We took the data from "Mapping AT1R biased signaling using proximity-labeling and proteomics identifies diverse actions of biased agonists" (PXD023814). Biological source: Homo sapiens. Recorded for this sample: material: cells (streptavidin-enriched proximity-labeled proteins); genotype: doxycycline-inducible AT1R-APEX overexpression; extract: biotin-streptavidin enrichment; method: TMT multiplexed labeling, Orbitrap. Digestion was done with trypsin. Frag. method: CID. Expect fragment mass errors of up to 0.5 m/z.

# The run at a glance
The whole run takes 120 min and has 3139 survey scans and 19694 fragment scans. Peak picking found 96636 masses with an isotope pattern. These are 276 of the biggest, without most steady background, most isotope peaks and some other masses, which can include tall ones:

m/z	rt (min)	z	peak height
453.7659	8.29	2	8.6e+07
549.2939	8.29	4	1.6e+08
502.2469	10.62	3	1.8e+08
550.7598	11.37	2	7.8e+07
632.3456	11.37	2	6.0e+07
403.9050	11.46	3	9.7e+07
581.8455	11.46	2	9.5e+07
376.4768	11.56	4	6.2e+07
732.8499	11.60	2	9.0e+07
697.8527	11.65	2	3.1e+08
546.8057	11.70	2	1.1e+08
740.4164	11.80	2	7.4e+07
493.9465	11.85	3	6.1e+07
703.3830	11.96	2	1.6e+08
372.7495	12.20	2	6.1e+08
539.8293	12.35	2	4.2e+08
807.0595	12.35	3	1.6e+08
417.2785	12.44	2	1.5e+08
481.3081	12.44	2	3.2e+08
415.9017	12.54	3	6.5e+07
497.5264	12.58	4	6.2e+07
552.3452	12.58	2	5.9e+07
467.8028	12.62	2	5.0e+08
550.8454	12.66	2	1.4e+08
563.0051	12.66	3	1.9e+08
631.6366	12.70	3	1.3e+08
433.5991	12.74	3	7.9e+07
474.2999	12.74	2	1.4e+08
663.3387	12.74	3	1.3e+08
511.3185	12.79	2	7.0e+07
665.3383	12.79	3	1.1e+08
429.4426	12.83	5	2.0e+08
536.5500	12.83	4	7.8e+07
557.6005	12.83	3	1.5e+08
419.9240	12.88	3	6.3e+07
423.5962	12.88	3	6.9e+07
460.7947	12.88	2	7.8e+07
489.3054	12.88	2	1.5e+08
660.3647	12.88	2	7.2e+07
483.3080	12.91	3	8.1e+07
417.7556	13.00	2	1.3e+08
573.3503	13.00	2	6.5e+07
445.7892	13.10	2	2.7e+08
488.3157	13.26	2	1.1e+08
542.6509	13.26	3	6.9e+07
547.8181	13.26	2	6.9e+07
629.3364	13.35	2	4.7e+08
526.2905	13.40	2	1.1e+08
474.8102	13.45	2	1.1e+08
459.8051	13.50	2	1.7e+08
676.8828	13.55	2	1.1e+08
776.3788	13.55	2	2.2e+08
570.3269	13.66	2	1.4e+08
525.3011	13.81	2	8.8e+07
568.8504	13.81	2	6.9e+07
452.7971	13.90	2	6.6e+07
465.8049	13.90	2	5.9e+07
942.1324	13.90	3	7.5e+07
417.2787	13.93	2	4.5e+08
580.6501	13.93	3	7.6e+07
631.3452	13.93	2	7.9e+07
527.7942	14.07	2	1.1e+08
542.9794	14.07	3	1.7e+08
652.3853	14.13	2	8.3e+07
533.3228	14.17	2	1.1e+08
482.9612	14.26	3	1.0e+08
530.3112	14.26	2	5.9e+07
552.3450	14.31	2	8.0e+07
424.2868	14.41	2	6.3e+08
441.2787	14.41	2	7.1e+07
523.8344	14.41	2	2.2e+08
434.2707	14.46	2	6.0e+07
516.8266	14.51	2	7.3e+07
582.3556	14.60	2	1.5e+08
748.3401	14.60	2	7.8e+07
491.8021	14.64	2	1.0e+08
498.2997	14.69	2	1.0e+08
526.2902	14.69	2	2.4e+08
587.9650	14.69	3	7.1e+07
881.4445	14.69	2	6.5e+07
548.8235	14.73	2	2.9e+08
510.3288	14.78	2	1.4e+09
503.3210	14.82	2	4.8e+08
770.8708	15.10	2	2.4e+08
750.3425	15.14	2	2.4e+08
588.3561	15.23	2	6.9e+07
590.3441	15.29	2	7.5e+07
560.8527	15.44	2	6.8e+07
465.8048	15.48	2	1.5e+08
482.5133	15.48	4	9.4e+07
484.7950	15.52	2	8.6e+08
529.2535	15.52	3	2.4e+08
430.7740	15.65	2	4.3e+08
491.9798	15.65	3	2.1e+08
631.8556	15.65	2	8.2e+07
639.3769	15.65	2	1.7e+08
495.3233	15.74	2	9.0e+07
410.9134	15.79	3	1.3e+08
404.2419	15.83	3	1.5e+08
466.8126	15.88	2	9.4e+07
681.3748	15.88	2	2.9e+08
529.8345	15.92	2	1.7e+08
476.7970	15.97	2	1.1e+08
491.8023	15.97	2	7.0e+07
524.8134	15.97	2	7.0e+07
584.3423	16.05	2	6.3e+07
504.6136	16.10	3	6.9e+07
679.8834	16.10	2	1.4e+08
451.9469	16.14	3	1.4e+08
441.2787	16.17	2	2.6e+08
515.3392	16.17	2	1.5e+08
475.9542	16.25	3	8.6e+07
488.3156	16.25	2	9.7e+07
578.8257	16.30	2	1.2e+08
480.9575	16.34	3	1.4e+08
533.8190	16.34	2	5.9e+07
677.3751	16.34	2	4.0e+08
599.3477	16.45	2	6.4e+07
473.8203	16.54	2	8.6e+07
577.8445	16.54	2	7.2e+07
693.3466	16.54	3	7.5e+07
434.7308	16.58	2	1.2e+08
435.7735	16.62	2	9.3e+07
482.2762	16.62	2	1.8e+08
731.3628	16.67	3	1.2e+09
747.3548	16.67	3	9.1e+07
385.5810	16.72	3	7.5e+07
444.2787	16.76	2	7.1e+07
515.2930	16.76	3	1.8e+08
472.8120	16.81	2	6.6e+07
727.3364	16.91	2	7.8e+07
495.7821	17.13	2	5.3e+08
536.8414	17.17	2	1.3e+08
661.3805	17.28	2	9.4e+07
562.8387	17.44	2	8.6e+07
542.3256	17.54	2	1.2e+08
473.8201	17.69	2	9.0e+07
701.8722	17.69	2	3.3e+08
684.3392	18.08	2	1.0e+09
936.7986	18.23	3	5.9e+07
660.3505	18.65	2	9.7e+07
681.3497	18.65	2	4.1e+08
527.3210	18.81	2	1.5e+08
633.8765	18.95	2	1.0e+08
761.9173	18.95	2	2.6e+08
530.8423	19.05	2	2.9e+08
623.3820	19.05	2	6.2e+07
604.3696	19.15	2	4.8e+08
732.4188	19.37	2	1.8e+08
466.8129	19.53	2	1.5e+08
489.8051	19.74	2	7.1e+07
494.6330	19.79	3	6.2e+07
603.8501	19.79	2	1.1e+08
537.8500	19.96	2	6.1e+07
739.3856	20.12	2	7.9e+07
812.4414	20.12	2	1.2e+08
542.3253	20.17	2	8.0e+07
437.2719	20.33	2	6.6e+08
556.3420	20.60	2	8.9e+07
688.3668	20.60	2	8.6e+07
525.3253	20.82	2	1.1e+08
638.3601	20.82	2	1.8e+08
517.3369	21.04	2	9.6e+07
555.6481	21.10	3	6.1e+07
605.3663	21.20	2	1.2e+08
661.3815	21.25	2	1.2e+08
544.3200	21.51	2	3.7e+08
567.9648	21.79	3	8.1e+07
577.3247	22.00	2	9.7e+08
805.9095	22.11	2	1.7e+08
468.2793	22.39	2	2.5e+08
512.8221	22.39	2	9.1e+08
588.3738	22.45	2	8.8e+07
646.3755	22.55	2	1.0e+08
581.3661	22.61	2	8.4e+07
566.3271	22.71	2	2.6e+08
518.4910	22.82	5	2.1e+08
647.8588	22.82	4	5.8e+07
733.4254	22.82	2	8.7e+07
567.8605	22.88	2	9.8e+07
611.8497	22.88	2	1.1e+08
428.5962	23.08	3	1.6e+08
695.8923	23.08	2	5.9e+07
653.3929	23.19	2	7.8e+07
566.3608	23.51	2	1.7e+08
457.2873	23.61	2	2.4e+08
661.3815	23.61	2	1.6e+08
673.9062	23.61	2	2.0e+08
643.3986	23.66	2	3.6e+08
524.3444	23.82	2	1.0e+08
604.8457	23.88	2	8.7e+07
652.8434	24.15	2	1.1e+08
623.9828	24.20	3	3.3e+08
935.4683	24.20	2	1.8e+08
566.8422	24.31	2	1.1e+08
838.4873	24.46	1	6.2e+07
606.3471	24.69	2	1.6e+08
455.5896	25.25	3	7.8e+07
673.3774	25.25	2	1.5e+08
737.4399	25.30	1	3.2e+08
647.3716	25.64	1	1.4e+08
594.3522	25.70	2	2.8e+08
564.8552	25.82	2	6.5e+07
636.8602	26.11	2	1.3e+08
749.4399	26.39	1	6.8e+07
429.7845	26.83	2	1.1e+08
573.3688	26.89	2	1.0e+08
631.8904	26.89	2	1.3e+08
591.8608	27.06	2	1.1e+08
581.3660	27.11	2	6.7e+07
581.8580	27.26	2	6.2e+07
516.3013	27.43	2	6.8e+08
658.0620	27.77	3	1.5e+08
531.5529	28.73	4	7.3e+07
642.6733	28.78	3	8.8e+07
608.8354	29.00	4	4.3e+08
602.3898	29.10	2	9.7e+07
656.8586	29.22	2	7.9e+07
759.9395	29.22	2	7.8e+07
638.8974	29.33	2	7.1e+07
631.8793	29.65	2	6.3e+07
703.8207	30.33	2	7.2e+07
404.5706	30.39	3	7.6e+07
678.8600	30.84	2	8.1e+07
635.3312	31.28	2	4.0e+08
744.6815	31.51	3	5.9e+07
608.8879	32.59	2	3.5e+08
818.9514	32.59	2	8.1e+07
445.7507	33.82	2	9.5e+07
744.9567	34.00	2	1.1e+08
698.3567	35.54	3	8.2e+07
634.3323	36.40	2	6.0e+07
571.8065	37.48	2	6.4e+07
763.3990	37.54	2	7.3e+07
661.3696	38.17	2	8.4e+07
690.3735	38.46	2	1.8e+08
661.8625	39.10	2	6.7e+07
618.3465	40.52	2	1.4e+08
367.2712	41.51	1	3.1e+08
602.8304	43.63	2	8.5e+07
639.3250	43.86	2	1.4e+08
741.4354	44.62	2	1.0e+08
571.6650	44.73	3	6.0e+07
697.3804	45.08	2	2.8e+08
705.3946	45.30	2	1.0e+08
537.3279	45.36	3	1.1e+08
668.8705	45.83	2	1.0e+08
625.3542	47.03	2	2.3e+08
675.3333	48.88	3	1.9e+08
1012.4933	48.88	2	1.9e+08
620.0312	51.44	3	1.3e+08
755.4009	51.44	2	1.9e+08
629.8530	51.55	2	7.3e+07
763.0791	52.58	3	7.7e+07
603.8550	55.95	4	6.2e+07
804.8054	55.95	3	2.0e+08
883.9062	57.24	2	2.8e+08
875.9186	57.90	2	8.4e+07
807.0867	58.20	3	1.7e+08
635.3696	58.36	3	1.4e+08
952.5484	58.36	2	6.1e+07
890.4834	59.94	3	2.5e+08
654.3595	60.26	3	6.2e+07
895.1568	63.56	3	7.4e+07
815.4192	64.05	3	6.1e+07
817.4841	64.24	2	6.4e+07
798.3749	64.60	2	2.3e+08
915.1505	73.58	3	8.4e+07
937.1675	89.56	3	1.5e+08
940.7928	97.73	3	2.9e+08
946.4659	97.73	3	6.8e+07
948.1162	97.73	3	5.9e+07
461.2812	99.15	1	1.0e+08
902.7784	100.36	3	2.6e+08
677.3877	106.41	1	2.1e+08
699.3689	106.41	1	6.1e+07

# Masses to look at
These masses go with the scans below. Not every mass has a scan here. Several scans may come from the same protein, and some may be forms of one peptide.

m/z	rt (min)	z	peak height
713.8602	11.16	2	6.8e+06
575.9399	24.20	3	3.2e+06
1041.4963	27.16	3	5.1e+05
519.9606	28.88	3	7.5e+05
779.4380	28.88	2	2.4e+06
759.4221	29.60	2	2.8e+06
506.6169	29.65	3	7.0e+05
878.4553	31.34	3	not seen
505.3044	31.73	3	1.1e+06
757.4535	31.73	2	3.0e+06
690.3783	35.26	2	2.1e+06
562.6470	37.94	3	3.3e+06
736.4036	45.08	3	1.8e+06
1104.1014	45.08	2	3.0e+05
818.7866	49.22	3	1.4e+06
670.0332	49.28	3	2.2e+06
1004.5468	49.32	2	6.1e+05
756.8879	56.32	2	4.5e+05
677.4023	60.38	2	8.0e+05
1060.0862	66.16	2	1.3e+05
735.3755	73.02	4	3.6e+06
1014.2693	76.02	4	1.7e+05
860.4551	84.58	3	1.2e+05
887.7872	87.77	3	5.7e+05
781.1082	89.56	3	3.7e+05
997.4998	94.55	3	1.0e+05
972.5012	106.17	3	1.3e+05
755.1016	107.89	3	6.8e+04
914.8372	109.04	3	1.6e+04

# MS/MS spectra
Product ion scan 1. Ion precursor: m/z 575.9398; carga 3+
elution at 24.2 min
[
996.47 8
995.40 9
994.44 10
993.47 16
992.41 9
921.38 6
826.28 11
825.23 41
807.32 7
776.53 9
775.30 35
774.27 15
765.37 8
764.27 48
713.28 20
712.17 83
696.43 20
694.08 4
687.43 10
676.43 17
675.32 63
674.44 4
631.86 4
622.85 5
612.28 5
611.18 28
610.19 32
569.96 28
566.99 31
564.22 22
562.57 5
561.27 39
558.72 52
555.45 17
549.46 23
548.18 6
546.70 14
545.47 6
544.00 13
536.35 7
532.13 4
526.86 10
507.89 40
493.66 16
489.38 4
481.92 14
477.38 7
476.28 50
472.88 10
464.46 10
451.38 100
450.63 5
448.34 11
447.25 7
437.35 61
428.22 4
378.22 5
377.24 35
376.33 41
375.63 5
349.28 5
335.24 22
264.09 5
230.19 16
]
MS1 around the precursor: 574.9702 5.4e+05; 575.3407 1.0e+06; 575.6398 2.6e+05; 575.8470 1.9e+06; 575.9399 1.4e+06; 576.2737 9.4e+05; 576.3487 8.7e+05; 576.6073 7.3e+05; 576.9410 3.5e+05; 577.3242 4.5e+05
Potential peptides: {"(tmt)-C(cam)GYPGHLTFEC(cam)R": "99%"}
Assignments: 447.25 = b(2), 451.38 = b(6)^2, 472.88 = y(7)-H2O^2, 481.92 = y(7)^2, 507.89 = b(7)^2, 558.72 = y(9)^2 or b(8)^2, 569.96 = parent-H2O^3, 610.19 = b(3), 611.18 = y(4), 612.28 = y(4)+i, 622.85 = b(9)-H2O^2, 687.43 = b(10)-H2O^2, 696.43 = b(10)^2, 712.17 = y(5), 713.28 = y(5)+i, 764.27 = b(5), 765.37 = b(5)+i, 807.32 = y(6)-H2O, 825.23 = y(6), 826.28 = y(6)+i

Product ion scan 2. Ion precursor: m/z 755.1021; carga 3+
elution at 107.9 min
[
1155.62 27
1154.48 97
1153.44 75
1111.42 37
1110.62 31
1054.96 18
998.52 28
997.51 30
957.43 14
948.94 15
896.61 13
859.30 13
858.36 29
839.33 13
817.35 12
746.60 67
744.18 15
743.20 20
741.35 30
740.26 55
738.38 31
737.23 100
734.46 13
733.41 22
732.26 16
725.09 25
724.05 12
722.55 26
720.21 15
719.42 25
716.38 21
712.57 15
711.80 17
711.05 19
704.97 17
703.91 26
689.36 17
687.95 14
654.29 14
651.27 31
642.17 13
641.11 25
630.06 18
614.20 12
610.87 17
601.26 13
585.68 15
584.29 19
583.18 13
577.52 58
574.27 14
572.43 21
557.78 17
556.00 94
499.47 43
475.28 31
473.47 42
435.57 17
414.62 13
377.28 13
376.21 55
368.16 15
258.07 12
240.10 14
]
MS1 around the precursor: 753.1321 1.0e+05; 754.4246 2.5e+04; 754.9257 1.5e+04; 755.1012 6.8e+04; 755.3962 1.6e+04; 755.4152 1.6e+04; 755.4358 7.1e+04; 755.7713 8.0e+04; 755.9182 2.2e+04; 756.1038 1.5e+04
Potential peptides: {"(tmt)-ALGLGVEQLPVVFEDVVLH": "99%"}
Assignments: 368.16 = y(3), 556.00 = b(9)^2, 577.52 = y(10)^2, 584.29 = b(4), 641.11 = b(5), 642.17 = b(5)+i, 740.26 = b(6), 741.35 = b(6)+i, 858.36 = y(7), 859.30 = y(7)+i, 957.43 = y(8), 997.51 = b(8), 1054.96 = b(18)^2, 1110.62 = b(9), 1153.44 = y(10)

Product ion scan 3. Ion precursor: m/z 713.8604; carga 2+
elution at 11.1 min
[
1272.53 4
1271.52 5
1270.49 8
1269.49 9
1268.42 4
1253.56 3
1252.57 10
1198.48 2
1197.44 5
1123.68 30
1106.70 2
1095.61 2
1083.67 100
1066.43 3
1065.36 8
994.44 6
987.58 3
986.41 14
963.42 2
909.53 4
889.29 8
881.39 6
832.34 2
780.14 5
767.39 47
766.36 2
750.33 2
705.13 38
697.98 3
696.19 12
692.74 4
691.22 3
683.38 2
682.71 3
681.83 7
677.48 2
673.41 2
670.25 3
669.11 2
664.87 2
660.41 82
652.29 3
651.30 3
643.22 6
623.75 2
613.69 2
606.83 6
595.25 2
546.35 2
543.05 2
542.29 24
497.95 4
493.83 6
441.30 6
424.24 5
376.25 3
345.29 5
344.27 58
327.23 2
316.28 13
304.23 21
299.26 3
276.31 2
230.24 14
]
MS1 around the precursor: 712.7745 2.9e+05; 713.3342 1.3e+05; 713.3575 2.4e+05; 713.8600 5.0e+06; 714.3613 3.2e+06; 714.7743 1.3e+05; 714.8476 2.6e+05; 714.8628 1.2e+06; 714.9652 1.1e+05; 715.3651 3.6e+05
Potential peptides: {"(tmt)-NPPGGDNLEER": "99%"}
Assignments: 304.23 = y(2), 316.28 = a(1), 344.27 = b(1), 424.24 = b(2)-NH3, 441.30 = b(2), 493.83 = y(9)^2, 542.29 = y(10)^2, 546.35 = y(4), 643.22 = y(5)-NH3, 660.41 = y(5), 705.13 = parent-H2O^2, 750.33 = b(6)-NH3, 767.39 = b(6), 832.34 = y(7), 881.39 = b(7), 889.29 = y(8), 986.41 = y(9), 987.58 = y(9)+i, 994.44 = b(8), 1065.36 = y(10)-H2O, 1083.67 = y(10), 1123.68 = b(9), 1252.57 = b(10), 1253.56 = b(10)+i

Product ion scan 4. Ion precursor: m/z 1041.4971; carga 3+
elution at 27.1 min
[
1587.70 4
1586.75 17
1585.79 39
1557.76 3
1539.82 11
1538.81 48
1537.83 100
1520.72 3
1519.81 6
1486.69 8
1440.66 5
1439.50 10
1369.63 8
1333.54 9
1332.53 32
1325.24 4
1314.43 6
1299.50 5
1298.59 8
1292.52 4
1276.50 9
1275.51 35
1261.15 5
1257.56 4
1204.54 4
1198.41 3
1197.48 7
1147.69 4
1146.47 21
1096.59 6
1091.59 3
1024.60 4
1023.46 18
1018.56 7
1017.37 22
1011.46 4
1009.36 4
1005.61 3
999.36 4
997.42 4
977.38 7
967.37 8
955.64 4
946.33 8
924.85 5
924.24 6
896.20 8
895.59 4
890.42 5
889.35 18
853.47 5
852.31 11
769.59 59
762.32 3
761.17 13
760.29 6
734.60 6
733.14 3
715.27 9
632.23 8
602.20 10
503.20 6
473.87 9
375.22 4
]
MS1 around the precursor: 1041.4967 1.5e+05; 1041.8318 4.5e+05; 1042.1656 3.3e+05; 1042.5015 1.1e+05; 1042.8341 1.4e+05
Potential peptides: {"(tmt)-SGEEEQGAEEGPGVPAATTEDHIQVEAR": "99%"}
Assignments: 375.22 = y(3), 473.87 = b(7)^2 or y(4), 503.20 = b(3), 602.20 = y(5), 632.23 = b(4), 715.27 = y(6), 761.17 = b(5), 762.32 = b(5)+i, 769.59 = y(14)^2, 852.31 = y(7), 853.47 = y(7)+i, 889.35 = b(6), 890.42 = b(6)+i, 896.20 = y(17)^2, 946.33 = b(7), 967.37 = y(8), 999.36 = b(8)-H2O, 1017.37 = b(8), 1018.56 = b(8)+i, 1096.59 = y(9), 1146.47 = b(9), 1197.48 = y(10), 1198.41 = y(10)+i, 1204.54 = b(22)^2, 1257.56 = b(10)-H2O, 1261.15 = b(23)^2, 1275.51 = b(10), 1276.50 = b(10)+i, 1298.59 = y(11), 1299.50 = y(11)+i, 1314.43 = b(11)-H2O, 1325.24 = b(24)^2, 1332.53 = b(11), 1333.54 = b(11)+i, 1369.63 = y(12), 1439.50 = b(26)^2, 1486.69 = b(13), 1537.83 = y(14), 1538.81 = y(14)+i, 1585.79 = b(14), 1586.75 = b(14)+i

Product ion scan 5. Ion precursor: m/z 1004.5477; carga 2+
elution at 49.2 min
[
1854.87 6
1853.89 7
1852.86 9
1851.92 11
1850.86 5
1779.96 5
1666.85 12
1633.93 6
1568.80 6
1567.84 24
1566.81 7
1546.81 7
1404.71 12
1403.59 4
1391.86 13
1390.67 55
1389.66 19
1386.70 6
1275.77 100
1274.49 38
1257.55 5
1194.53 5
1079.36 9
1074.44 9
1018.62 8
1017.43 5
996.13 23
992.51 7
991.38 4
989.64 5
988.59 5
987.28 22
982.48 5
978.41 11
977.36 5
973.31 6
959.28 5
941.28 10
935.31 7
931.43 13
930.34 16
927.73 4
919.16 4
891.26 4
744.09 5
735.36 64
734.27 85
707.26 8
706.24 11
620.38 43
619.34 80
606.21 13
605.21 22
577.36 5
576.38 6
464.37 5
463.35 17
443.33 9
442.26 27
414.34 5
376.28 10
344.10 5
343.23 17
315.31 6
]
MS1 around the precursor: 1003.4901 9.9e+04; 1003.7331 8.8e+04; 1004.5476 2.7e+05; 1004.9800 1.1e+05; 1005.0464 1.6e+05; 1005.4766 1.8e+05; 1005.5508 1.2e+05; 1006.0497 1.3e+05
Potential peptides: {"(tmt)-LVYEPC(cam)SPVDGVSK(tmt)": "99%"}
Assignments: 315.31 = a(1), 343.23 = b(1), 376.28 = y(1), 414.34 = a(2), 442.26 = b(2), 443.33 = b(2)+i, 463.35 = y(2), 464.37 = y(2)+i, 605.21 = b(3), 619.34 = y(4), 620.38 = y(4)+i, 706.24 = a(4), 734.27 = y(5) or b(4), 930.34 = y(7), 973.31 = b(6)-H2O, 991.38 = b(6), 1017.43 = y(8), 1274.49 = y(10), 1386.70 = y(11)-NH3, 1389.66 = b(10), 1403.59 = y(11), 1566.81 = y(12)

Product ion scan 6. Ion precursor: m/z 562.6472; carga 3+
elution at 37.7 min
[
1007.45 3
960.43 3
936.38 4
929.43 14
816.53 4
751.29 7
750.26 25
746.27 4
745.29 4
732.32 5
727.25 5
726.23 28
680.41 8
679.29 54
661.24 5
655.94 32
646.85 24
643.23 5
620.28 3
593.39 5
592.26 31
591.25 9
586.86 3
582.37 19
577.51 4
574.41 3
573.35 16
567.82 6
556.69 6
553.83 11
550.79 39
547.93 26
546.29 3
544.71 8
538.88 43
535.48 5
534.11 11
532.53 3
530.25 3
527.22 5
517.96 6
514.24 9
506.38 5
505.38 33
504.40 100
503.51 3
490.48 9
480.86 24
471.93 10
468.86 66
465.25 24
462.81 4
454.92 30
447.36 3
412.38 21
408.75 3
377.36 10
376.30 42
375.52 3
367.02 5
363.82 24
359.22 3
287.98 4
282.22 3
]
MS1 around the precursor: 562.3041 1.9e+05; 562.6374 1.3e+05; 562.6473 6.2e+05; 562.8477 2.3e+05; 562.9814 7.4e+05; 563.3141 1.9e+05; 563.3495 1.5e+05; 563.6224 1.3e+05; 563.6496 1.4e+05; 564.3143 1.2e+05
Potential peptides: {"(tmt)-HFPDPLASSEK(tmt)": "99%"}
Assignments: 363.82 = b(4)^2, 376.30 = y(1), 377.36 = y(1)+i, 412.38 = b(5)^2, 468.86 = b(6)^2, 471.93 = y(7)-H2O^2, 480.86 = y(7)^2, 504.40 = b(7)^2, 514.24 = b(2), 547.93 = b(8)^2, 582.37 = b(9)-H2O^2, 586.86 = y(9)^2, 591.25 = b(9)^2, 592.26 = y(3), 593.39 = y(3)+i, 646.85 = b(10)-H2O^2, 655.94 = b(10)^2, 679.29 = y(4), 680.41 = y(4)+i, 726.23 = b(4), 727.25 = b(4)+i, 750.26 = y(5), 751.29 = y(5)+i, 936.38 = b(6), 960.43 = y(7), 1007.45 = b(7)

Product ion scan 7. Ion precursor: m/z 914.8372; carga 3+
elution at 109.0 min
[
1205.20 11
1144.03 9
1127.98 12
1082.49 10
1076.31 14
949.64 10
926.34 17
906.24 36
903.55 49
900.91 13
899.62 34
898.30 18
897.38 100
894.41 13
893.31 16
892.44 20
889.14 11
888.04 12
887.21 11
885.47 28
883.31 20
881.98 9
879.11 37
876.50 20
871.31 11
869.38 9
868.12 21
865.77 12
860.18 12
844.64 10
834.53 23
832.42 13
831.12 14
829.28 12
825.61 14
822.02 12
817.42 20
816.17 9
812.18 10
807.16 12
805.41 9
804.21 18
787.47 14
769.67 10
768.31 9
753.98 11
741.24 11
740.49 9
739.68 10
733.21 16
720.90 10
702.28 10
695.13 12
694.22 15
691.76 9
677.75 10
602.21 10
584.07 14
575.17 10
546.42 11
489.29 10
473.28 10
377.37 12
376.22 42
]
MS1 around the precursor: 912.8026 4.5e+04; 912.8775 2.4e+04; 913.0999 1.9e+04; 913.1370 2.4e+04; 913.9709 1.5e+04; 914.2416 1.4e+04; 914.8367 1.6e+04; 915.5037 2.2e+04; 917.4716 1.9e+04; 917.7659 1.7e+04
Potential peptides: no peptide assigned

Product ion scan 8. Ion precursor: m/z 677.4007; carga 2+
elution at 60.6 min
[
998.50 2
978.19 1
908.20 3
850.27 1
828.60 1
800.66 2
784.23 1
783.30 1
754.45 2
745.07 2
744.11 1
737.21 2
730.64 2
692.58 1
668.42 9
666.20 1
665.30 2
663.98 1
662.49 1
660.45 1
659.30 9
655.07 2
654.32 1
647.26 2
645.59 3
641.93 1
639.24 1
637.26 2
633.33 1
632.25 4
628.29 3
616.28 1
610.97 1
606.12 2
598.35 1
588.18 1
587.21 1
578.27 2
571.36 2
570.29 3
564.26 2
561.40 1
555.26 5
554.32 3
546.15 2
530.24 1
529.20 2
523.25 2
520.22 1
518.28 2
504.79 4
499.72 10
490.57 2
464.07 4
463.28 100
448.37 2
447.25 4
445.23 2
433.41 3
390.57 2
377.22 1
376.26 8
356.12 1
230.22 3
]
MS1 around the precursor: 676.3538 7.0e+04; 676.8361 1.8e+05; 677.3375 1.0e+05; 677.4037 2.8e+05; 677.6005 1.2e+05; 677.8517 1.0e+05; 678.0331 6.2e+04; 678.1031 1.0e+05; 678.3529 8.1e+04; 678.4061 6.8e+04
Potential peptides: none found

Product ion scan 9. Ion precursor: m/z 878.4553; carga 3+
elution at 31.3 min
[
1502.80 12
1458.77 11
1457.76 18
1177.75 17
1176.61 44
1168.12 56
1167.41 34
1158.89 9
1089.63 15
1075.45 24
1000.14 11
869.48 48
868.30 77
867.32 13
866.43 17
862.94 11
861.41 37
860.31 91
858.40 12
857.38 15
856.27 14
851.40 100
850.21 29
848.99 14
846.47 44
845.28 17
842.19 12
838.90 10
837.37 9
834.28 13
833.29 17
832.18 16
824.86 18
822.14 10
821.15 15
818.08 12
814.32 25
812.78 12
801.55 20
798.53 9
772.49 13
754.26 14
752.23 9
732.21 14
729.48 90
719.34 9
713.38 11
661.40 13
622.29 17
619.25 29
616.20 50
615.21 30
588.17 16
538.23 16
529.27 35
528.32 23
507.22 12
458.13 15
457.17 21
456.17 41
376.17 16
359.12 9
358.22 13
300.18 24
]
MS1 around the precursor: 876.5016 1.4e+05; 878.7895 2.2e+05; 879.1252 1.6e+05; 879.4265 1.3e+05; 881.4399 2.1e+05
Potential peptides: {"(tmt)-TPTPQNPPNPPSQQSTLYRPPS": "90%"}
Assignments: 300.18 = y(3), 456.17 = y(4), 529.27 = b(3), 619.25 = y(5), 729.48 = y(13)^2 or b(12)^2, 851.40 = b(6)-NH3, 857.38 = b(14)^2, 1089.63 = b(18)^2, 1167.41 = b(19)^2, 1176.61 = y(10) or b(9), 1457.76 = y(13) or b(12)

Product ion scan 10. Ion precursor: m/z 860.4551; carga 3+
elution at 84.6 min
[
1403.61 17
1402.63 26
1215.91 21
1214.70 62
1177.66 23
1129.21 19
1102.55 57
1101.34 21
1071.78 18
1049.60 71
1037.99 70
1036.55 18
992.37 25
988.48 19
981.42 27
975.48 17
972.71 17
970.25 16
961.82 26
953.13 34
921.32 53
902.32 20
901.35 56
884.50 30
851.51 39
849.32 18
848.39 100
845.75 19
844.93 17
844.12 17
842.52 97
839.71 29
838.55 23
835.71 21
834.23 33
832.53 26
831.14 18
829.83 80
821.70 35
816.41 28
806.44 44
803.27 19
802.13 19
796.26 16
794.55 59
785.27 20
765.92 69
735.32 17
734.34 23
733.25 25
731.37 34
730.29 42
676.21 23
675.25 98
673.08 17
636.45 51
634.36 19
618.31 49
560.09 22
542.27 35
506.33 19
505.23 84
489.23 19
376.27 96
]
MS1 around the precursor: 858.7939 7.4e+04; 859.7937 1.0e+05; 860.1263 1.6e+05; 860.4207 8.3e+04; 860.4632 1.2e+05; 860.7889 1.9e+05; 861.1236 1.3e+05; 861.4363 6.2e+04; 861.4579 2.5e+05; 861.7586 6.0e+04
Potential peptides: {"(tmt)-DSEGLGISIIGMGAGADMGLEK(tmt)": "99%"}
Assignments: 376.27 = y(1), 505.23 = y(2), 506.33 = y(2)+i, 618.31 = y(3) or b(4), 636.45 = b(11)^2, 675.25 = y(4), 676.21 = y(4)+i, 730.29 = b(13)^2, 765.92 = b(14)^2, 794.55 = b(15)^2, 796.26 = y(14)^2, 806.44 = y(5), 829.83 = b(16)^2, 831.14 = y(15)-H2O^2, 839.71 = y(15)^2, 901.35 = b(7), 902.32 = b(7)+i, 921.32 = y(6), 953.13 = b(18)^2, 972.71 = b(19)-H2O^2 or y(18)-H2O^2, 975.48 = y(7)-NH3, 981.42 = b(19)^2 or y(18)^2, 988.48 = b(8), 992.37 = y(7), 1037.99 = b(20)^2, 1049.60 = y(8), 1102.55 = b(21)^2, 1177.66 = y(10), 1214.70 = b(10), 1402.63 = b(12), 1403.61 = b(12)+i

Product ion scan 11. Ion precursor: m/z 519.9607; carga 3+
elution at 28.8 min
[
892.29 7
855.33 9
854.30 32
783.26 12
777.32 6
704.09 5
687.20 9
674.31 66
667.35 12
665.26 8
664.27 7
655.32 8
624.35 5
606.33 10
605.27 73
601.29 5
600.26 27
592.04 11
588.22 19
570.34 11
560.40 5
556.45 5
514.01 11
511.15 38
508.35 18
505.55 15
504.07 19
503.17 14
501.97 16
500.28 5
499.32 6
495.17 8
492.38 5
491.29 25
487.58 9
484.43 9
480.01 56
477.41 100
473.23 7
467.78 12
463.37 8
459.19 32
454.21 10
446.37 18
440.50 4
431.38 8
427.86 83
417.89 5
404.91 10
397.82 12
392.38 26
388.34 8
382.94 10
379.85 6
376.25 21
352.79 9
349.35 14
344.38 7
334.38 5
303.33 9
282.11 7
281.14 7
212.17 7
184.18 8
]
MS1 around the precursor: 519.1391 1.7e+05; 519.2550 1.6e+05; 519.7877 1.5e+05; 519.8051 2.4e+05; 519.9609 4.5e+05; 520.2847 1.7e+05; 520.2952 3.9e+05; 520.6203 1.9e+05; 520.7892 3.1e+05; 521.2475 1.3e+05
Potential peptides: {"(tmt)-YYVQAVNDK(tmt)": "99%"}
Assignments: 303.33 = y(3)^2, 352.79 = y(4)^2, 376.25 = y(1), 388.34 = y(5)^2, 392.38 = b(4)^2, 427.86 = b(5)^2, 473.23 = y(2)-H2O, 477.41 = b(6)^2, 491.29 = y(2), 492.38 = y(2)+i, 501.97 = y(7)^2, 514.01 = parent-H2O^3, 588.22 = y(3)-NH3, 592.04 = b(8)^2, 605.27 = y(3), 606.33 = y(3)+i, 655.32 = b(3), 783.26 = b(4), 854.30 = b(5), 855.33 = b(5)+i

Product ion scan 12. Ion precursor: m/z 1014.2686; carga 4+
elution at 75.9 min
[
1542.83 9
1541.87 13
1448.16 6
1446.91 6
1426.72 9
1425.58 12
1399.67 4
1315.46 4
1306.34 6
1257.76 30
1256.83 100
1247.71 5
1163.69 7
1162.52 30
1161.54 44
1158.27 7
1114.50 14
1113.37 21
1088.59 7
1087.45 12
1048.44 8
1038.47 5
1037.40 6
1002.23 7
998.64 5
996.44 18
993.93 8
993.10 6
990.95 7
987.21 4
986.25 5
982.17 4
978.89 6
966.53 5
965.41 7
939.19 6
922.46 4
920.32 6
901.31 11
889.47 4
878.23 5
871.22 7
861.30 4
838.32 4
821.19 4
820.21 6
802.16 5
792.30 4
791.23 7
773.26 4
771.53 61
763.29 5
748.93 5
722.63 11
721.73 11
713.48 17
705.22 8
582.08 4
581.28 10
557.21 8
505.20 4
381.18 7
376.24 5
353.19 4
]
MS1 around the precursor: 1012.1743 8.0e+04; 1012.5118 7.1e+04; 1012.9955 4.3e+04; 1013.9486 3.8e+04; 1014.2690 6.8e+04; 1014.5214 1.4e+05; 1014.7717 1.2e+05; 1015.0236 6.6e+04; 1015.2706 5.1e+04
Potential peptides: {"(tmt)-ENSGSSSIGIPIAVPTPSPPTIGPAAPGSAPGSQYGTM(ox)TR isolated at M+1": "85%"}
Assignments: 557.21 = y(10)^2, 581.28 = y(5), 713.48 = y(14)^2, 748.93 = y(15)^2, 763.29 = a(6), 771.53 = b(14)^2, 773.26 = b(6)-H2O, 791.23 = b(6), 792.30 = b(6)+i, 878.23 = b(7), 1048.44 = b(9), 1113.37 = y(10), 1114.50 = y(10)+i, 1161.54 = b(10), 1162.52 = b(10)+i, 1256.83 = y(26)^2, 1425.58 = y(14), 1426.72 = y(14)+i, 1446.91 = y(30)^2, 1541.87 = b(14), 1542.83 = b(14)+i

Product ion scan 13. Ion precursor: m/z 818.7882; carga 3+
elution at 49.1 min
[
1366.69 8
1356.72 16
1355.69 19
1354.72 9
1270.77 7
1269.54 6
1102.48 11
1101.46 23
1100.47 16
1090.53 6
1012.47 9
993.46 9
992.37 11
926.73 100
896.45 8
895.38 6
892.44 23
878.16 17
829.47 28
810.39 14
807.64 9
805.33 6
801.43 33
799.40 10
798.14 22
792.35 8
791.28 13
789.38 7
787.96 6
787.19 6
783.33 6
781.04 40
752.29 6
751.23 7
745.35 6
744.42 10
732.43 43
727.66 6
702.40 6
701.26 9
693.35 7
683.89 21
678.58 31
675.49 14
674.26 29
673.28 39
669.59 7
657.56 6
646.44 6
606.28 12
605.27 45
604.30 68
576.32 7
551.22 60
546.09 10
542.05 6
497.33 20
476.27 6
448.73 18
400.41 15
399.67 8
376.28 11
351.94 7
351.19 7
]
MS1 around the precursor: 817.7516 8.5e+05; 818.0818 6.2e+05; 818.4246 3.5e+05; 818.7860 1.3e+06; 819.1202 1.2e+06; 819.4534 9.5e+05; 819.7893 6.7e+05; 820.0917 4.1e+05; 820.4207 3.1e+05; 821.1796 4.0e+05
Potential peptides: {"(tmt)-VFQPPPPPPPAPSGDAPAEK(tmt)": "98%"}
Assignments: 376.28 = y(1), 476.27 = b(2), 551.22 = y(9)^2, 604.30 = b(3), 673.28 = y(4), 701.26 = b(4), 744.42 = y(5), 789.38 = b(14)-H2O^2, 798.14 = b(5) or b(14)^2, 895.38 = b(6), 992.37 = b(7), 1100.47 = y(9), 1354.72 = b(11)

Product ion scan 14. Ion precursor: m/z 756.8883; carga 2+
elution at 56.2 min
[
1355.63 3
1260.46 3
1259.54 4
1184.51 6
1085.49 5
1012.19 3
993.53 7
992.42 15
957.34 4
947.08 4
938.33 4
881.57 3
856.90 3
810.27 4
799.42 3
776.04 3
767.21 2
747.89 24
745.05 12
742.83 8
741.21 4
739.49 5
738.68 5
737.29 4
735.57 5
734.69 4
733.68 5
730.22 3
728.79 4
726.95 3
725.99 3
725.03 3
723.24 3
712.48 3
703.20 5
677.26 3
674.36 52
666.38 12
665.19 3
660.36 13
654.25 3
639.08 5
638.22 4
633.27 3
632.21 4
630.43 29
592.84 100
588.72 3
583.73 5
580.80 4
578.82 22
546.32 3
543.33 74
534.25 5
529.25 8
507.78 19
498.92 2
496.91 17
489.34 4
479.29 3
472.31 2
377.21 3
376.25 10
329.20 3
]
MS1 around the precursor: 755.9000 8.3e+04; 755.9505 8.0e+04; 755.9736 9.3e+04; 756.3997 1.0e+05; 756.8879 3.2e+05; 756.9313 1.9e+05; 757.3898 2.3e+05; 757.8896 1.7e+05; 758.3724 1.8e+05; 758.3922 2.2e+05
Potential peptides: {"(tmt)-EIGHGSFGAVYF": "99%"}
Assignments: 329.20 = y(2), 472.31 = b(2), 507.78 = b(8)^2, 529.25 = b(3), 543.33 = b(9)^2, 592.84 = b(10)^2, 666.38 = b(4), 674.36 = b(11)^2, 703.20 = y(6), 723.24 = b(5), 747.89 = parent-H2O^2, 810.27 = b(6), 957.34 = b(7), 1085.49 = b(9), 1184.51 = b(10)

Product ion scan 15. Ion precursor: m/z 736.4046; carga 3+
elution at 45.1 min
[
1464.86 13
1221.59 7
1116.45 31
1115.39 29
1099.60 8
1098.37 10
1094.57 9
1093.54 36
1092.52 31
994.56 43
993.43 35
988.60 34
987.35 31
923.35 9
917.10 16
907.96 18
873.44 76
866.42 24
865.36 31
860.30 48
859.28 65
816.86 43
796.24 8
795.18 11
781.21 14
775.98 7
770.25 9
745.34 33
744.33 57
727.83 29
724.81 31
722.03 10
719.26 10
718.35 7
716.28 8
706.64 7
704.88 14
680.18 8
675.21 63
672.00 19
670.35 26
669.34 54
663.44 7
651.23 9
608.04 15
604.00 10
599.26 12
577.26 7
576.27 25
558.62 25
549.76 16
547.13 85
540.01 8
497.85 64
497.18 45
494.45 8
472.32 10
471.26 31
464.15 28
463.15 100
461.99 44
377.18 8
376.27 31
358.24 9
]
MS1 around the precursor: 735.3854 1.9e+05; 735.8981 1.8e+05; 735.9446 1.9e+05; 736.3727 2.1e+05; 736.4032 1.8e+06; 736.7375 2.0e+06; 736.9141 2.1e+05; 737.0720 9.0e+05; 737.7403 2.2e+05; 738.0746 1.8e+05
Potential peptides: {"(tmt)-QLPTPVGAVQQDPALSSNR": "99%"}
Assignments: 358.24 = b(1), 376.27 = y(3), 377.18 = y(3)+i, 463.15 = y(4), 464.15 = y(4)+i, 471.26 = b(2), 472.32 = b(2)+i, 494.45 = y(9)^2, 547.13 = b(9)^2, 558.62 = y(10)^2, 576.27 = y(5), 577.26 = y(5)+i, 608.04 = y(11)^2, 651.23 = b(4)-H2O, 663.44 = y(13)-NH3^2, 669.34 = b(4), 670.35 = b(4)+i, 672.00 = y(13)^2, 675.21 = b(11)^2, 744.33 = y(7), 745.34 = y(7)+i, 770.25 = y(15)^2, 781.21 = b(13)^2, 816.86 = b(14)^2, 859.28 = y(8), 865.36 = b(6), 873.44 = b(15)^2, 987.35 = y(9), 993.43 = b(8), 1092.52 = b(9), 1098.37 = y(10)-NH3, 1115.39 = y(10)

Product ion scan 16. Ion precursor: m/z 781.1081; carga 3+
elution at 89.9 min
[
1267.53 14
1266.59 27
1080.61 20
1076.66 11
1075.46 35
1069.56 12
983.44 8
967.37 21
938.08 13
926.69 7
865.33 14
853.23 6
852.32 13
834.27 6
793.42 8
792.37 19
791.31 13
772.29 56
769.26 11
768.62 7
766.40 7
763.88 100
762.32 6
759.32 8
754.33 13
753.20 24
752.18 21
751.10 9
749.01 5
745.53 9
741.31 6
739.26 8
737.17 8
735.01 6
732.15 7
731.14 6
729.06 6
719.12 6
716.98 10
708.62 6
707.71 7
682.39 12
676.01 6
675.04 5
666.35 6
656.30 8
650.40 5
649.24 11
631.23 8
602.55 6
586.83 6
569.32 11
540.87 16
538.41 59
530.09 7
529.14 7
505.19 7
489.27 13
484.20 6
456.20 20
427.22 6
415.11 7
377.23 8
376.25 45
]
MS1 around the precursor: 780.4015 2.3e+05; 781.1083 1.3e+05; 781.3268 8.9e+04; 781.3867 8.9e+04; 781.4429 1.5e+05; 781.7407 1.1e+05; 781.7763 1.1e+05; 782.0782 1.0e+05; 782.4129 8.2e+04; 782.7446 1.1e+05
Potential peptides: {"(tmt)-LIPEGIDIGEPLTDC(cam)LK(tmt)": "99%"}
Assignments: 376.25 = y(1), 377.23 = y(1)+i, 456.20 = b(2), 489.27 = y(2), 538.41 = y(7)^2, 540.87 = b(8)^2, 569.32 = b(9)^2, 649.24 = y(3), 650.40 = y(3)+i, 682.39 = b(4) or b(11)^2, 739.26 = b(5) or b(12)^2, 745.53 = y(11)^2, 852.32 = b(6), 853.23 = b(6)+i, 865.33 = y(5), 967.37 = b(7), 983.44 = b(16)^2, 1075.46 = y(7), 1076.66 = y(7)+i, 1080.61 = b(8), 1266.59 = b(10), 1267.53 = b(10)+i

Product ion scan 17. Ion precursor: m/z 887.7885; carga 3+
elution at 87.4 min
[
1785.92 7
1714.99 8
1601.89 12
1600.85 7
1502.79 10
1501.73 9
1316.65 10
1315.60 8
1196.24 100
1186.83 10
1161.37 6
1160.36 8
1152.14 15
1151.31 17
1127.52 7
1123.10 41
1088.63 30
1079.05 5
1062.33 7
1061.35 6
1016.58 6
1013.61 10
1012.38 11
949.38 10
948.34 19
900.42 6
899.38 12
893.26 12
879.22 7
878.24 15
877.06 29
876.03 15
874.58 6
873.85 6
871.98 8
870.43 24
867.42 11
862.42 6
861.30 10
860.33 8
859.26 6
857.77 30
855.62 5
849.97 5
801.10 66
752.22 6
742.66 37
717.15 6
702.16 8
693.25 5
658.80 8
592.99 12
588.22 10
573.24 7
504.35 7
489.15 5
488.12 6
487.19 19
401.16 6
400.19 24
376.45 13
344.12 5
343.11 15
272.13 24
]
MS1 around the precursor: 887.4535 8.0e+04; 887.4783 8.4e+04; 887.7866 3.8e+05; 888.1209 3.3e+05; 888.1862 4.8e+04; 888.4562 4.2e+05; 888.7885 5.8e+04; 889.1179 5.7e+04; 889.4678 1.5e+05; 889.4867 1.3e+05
Potential peptides: {"(tmt)-GPLDSTVIDGMSVVLAC(cam)ETSGAPR": "99%"}
Assignments: 272.13 = y(2), 343.11 = y(3), 400.19 = y(4), 401.16 = y(4)+i, 487.19 = y(5), 488.12 = y(5)+i, 588.22 = y(6), 592.99 = b(10)^2, 717.15 = y(7), 742.66 = b(13)-H2O^2, 801.10 = b(14)^2, 857.77 = b(15)^2, 859.26 = y(8)-H2O, 860.33 = y(8)-NH3, 893.26 = b(16)^2, 899.38 = b(7), 900.42 = b(7)+i, 948.34 = y(9), 949.38 = y(9)+i, 1012.38 = b(8), 1016.58 = y(20)-H2O^2, 1061.35 = y(10), 1079.05 = b(19)-H2O^2, 1127.52 = b(9), 1315.60 = b(11), 1501.73 = b(13), 1502.79 = b(13)+i, 1600.85 = b(14)

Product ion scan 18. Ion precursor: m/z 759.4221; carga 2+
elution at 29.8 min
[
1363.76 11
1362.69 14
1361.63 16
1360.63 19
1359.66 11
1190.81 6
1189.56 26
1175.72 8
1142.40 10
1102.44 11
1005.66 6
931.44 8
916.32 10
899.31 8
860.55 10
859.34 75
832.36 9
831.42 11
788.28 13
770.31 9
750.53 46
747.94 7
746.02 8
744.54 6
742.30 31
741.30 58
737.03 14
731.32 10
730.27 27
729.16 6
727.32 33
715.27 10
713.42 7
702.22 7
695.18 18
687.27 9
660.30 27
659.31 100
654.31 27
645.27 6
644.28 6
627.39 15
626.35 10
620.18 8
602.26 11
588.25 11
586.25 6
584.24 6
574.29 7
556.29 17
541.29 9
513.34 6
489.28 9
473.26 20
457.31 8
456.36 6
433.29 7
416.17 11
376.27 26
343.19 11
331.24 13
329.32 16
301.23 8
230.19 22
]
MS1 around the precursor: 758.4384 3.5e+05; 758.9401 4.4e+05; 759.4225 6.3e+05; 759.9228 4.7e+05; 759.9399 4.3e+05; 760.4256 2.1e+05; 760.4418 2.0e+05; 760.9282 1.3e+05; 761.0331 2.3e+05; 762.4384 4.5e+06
Potential peptides: {"(tmt)-VSWQEPGEK(tmt)": "99%"}
Assignments: 301.23 = a(1), 376.27 = y(1), 416.17 = b(2), 574.29 = a(3), 584.24 = b(3)-H2O, 586.25 = y(8)-H2O^2, 602.26 = b(3), 659.31 = y(4), 660.30 = y(4)+i, 713.42 = b(4)-NH3, 730.27 = b(4), 731.32 = b(4)+i, 750.53 = parent-H2O^2, 770.31 = y(5)-H2O, 788.28 = y(5), 831.42 = a(5), 859.34 = b(5), 916.32 = y(6), 1102.44 = y(7), 1142.40 = b(8), 1189.56 = y(8)

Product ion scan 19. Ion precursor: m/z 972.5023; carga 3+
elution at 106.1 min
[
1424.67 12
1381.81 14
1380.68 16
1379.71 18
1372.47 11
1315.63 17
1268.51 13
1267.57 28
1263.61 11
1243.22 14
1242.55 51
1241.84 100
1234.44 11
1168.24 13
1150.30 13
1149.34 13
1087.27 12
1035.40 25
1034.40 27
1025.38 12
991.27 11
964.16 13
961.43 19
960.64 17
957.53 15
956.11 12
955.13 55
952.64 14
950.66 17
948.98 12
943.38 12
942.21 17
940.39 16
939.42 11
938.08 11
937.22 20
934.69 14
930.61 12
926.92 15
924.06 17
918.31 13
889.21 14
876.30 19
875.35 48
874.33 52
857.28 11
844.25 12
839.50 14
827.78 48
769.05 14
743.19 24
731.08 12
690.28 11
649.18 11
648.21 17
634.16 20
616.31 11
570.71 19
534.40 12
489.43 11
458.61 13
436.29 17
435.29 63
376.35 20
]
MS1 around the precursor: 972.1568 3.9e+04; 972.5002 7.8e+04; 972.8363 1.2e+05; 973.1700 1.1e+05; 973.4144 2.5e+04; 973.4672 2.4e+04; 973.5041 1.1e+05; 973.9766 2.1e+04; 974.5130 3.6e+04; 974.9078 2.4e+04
Potential peptides: {"(tmt)-DLPTSPVDLVINC(cam)LDC(cam)PENVFLR": "99%"}
Assignments: 435.29 = y(3), 436.29 = y(3)+i, 648.21 = y(5), 690.28 = b(11)^2, 769.05 = y(12)^2, 827.78 = b(13)^2, 874.33 = y(7), 939.42 = b(7), 1034.40 = y(8), 1087.27 = y(18)^2, 1149.34 = y(9), 1379.71 = b(11), 1380.68 = b(11)+i

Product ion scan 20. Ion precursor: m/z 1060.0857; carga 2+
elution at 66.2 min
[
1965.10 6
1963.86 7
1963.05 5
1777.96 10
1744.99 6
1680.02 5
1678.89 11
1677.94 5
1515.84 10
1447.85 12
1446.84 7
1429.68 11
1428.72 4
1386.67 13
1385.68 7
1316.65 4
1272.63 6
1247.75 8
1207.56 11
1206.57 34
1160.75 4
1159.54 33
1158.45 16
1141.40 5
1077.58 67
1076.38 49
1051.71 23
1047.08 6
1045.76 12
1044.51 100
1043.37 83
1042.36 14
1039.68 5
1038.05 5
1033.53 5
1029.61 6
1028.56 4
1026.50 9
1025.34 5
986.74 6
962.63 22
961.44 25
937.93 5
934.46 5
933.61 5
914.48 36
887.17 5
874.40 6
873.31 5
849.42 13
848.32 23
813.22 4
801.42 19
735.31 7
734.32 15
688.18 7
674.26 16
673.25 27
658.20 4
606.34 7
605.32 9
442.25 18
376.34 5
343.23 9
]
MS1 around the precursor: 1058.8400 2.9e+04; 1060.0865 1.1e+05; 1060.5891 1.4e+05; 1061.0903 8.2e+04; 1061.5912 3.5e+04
Potential peptides: {"(tmt)-LVYENIN(deam)GLSIPSASGVR": "99%"}
Assignments: 343.23 = b(1), 442.25 = b(2), 605.32 = b(3), 673.25 = y(7), 734.32 = b(4), 735.31 = b(4)+i, 848.32 = b(5), 849.42 = b(5)+i, 873.31 = y(9), 961.44 = b(6), 1025.34 = y(11)-H2O, 1026.50 = y(11)-NH3, 1043.37 = y(11), 1051.71 = parent-NH3^2, 1076.38 = b(7), 1141.40 = y(12)-NH3, 1158.45 = y(12), 1316.65 = b(10)-NH3, 1385.68 = y(14), 1428.72 = b(11)-H2O, 1429.68 = b(11)-NH3, 1446.84 = b(11), 1515.84 = a(12)

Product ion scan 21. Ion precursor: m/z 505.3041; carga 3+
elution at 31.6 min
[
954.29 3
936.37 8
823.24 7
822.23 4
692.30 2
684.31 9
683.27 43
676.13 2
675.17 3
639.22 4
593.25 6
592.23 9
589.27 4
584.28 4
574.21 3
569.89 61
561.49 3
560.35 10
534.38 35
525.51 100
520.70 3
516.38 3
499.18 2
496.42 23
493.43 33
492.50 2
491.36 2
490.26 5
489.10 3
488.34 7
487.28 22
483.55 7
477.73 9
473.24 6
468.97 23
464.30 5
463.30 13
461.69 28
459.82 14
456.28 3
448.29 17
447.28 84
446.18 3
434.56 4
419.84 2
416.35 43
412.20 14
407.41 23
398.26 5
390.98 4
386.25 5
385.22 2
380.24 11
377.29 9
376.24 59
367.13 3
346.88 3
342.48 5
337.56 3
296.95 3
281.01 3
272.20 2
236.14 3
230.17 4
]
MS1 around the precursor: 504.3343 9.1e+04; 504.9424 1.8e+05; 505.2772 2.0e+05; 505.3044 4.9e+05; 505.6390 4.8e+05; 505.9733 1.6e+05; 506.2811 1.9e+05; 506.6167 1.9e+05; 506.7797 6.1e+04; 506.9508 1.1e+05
Potential peptides: {"(tmt)-QPEVPSSLAK(tmt)": "99%"}
Assignments: 376.24 = y(1), 377.29 = y(1)+i, 407.41 = y(6)-H2O^2, 416.35 = y(6)^2, 447.28 = y(2), 448.29 = y(2)+i, 468.97 = b(7)-H2O^2, 477.73 = b(7)^2, 525.51 = b(8)-H2O^2, 534.38 = b(8)^2, 560.35 = y(3), 561.49 = y(3)+i, 569.89 = b(9)^2, 584.28 = b(3), 683.27 = b(4), 684.31 = b(4)+i

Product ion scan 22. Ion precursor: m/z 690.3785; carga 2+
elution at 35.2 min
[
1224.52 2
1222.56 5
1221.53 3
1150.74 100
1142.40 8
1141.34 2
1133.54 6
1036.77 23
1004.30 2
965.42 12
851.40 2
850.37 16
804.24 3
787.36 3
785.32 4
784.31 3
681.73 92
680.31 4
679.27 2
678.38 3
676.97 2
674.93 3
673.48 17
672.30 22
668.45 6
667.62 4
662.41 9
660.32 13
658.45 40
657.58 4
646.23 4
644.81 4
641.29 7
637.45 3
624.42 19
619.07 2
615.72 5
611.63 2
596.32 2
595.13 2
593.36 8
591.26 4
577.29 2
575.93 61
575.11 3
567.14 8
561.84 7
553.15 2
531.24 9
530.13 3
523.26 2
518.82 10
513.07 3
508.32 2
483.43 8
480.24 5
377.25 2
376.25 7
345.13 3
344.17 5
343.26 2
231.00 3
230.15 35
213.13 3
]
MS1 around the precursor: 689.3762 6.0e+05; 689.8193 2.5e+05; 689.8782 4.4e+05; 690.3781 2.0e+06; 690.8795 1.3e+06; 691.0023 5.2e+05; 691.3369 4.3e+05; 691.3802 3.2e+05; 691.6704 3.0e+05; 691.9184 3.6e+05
Potential peptides: {"(tmt)-LHLSGIDANPN": "99%"}
Assignments: 213.13 = y(2)-NH3, 230.15 = y(2), 343.26 = b(1), 344.17 = y(3), 480.24 = b(2), 513.07 = y(5)-NH3, 518.82 = b(8)^2, 530.13 = y(5), 575.93 = b(9)^2, 593.36 = b(3), 624.42 = b(10)^2, 662.41 = b(4)-H2O, 680.31 = b(4), 681.73 = parent-H2O^2, 787.36 = y(8), 850.37 = b(6), 851.40 = b(6)+i, 965.42 = b(7), 1036.77 = b(8), 1133.54 = b(9)-NH3, 1150.74 = b(9)

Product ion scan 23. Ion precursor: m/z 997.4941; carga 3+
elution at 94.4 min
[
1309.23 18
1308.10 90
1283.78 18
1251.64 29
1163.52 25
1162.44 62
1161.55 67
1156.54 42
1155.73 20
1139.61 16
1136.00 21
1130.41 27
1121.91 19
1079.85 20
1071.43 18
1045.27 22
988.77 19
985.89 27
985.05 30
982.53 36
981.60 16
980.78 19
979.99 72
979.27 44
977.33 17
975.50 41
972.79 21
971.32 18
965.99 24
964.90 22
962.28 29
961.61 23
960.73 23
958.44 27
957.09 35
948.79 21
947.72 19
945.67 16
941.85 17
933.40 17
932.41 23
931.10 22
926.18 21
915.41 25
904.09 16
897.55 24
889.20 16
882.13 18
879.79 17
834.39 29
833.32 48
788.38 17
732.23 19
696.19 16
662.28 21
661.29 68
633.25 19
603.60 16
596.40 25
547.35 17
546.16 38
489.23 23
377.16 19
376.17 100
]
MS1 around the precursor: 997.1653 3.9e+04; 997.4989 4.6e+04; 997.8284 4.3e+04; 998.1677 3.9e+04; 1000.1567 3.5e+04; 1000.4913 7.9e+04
Potential peptides: {"(tmt)-ALLDMDC(cam)LPYGWEEAYTADGIK(tmt) isolated at M+1": "80%"}
Assignments: 376.17 = y(1), 377.16 = y(1)+i, 489.23 = y(2), 546.16 = y(3), 547.35 = y(3)+i, 661.29 = y(4), 662.28 = y(4)+i, 732.23 = y(5), 833.32 = y(6), 834.39 = y(6)+i, 897.55 = b(13)^2, 971.32 = y(15)^2, 1161.55 = b(8), 1162.44 = b(8)+i, 1308.10 = b(21)^2

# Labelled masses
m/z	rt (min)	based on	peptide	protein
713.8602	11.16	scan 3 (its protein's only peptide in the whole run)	(tmt)-NPPGGDNLEER	TMEM30A (rests on one peptide)
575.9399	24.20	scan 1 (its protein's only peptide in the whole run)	(tmt)-C(cam)GYPGHLTFEC(cam)R	SREK1IP1 (rests on one peptide)
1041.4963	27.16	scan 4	(tmt)-SGEEEQGAEEGPGVPAATTEDHIQVEAR	PIEZO1
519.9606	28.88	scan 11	(tmt)-YYVQAVNDK(tmt)	SDK2
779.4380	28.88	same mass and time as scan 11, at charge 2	(tmt)-YYVQAVNDK(tmt)	SDK2
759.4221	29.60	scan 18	(tmt)-VSWQEPGEK(tmt)	SDK2
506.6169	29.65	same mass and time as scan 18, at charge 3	(tmt)-VSWQEPGEK(tmt)	SDK2
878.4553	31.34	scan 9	(tmt)-TPTPQNPPNPPSQQSTLYRPPS	SDK2
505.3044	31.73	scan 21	(tmt)-QPEVPSSLAK(tmt)	NIBAN1
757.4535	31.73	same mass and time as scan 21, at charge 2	(tmt)-QPEVPSSLAK(tmt)	NIBAN1
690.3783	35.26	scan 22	(tmt)-LHLSGIDANPN	FASN
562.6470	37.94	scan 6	(tmt)-HFPDPLASSEK(tmt)	NIBAN1
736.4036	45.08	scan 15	(tmt)-QLPTPVGAVQQDPALSSNR	CSNK1G3
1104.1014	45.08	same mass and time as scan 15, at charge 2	(tmt)-QLPTPVGAVQQDPALSSNR	CSNK1G3
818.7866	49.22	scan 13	(tmt)-VFQPPPPPPPAPSGDAPAEK(tmt)	PPP1R9B
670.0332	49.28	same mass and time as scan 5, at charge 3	(tmt)-LVYEPC(cam)SPVDGVSK(tmt)	SDK2
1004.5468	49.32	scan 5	(tmt)-LVYEPC(cam)SPVDGVSK(tmt)	SDK2
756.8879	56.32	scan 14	(tmt)-EIGHGSFGAVYF	TAOK1 (or a close relative)
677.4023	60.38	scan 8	unknown	-
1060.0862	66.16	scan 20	(tmt)-LVYENIN(deam)GLSIPSASGVR	FRS2
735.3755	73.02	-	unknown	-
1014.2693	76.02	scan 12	(tmt)-ENSGSSSIGIPIAVPTPSPPTIGPAAPGSAPGSQYGTM(ox)TR isolated at M+1	a variant or close relative of ABI1
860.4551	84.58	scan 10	(tmt)-DSEGLGISIIGMGAGADMGLEK(tmt)	PPP1R9B
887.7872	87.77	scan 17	(tmt)-GPLDSTVIDGMSVVLAC(cam)ETSGAPR	SDK2
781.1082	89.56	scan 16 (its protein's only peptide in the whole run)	(tmt)-LIPEGIDIGEPLTDC(cam)LK(tmt)	HERC2 (or a close relative) (rests on one peptide)
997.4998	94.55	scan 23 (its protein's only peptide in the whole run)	(tmt)-ALLDMDC(cam)LPYGWEEAYTADGIK(tmt) isolated at M+1 (uncertain)	STXBP4, if the peptide is right (rests on one peptide)
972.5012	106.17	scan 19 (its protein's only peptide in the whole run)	(tmt)-DLPTSPVDLVINC(cam)LDC(cam)PENVFLR	EDC3 (rests on one peptide)
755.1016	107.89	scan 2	(tmt)-ALGLGVEQLPVVFEDVVLH	FASN
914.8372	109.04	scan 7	unknown	-

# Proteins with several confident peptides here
- Scans 2 and 22: 2 peptides of Fatty acid synthase (FASN, P49327). These scans cover residues 803-813 and 902-920 of its 2511 residues.
- Scans 5, 9, 11, 17 and 18: 5 peptides of Protein sidekick-2 (SDK2, Q58EX2). These scans cover residues 181-189, 407-430, 913-921, 1759-1772 and 2134-2155 of its 2172 residues.
- Scans 6 and 21: 2 peptides of Protein Niban 1 (NIBAN1, Q9BZQ8). These scans cover residues 139-149 and 627-636 of its 928 residues.
- Scans 10 and 13: 2 peptides of Neurabin-2 (PPP1R9B, Q96SB3). These scans cover residues 250-269 and 502-523 of its 817 residues.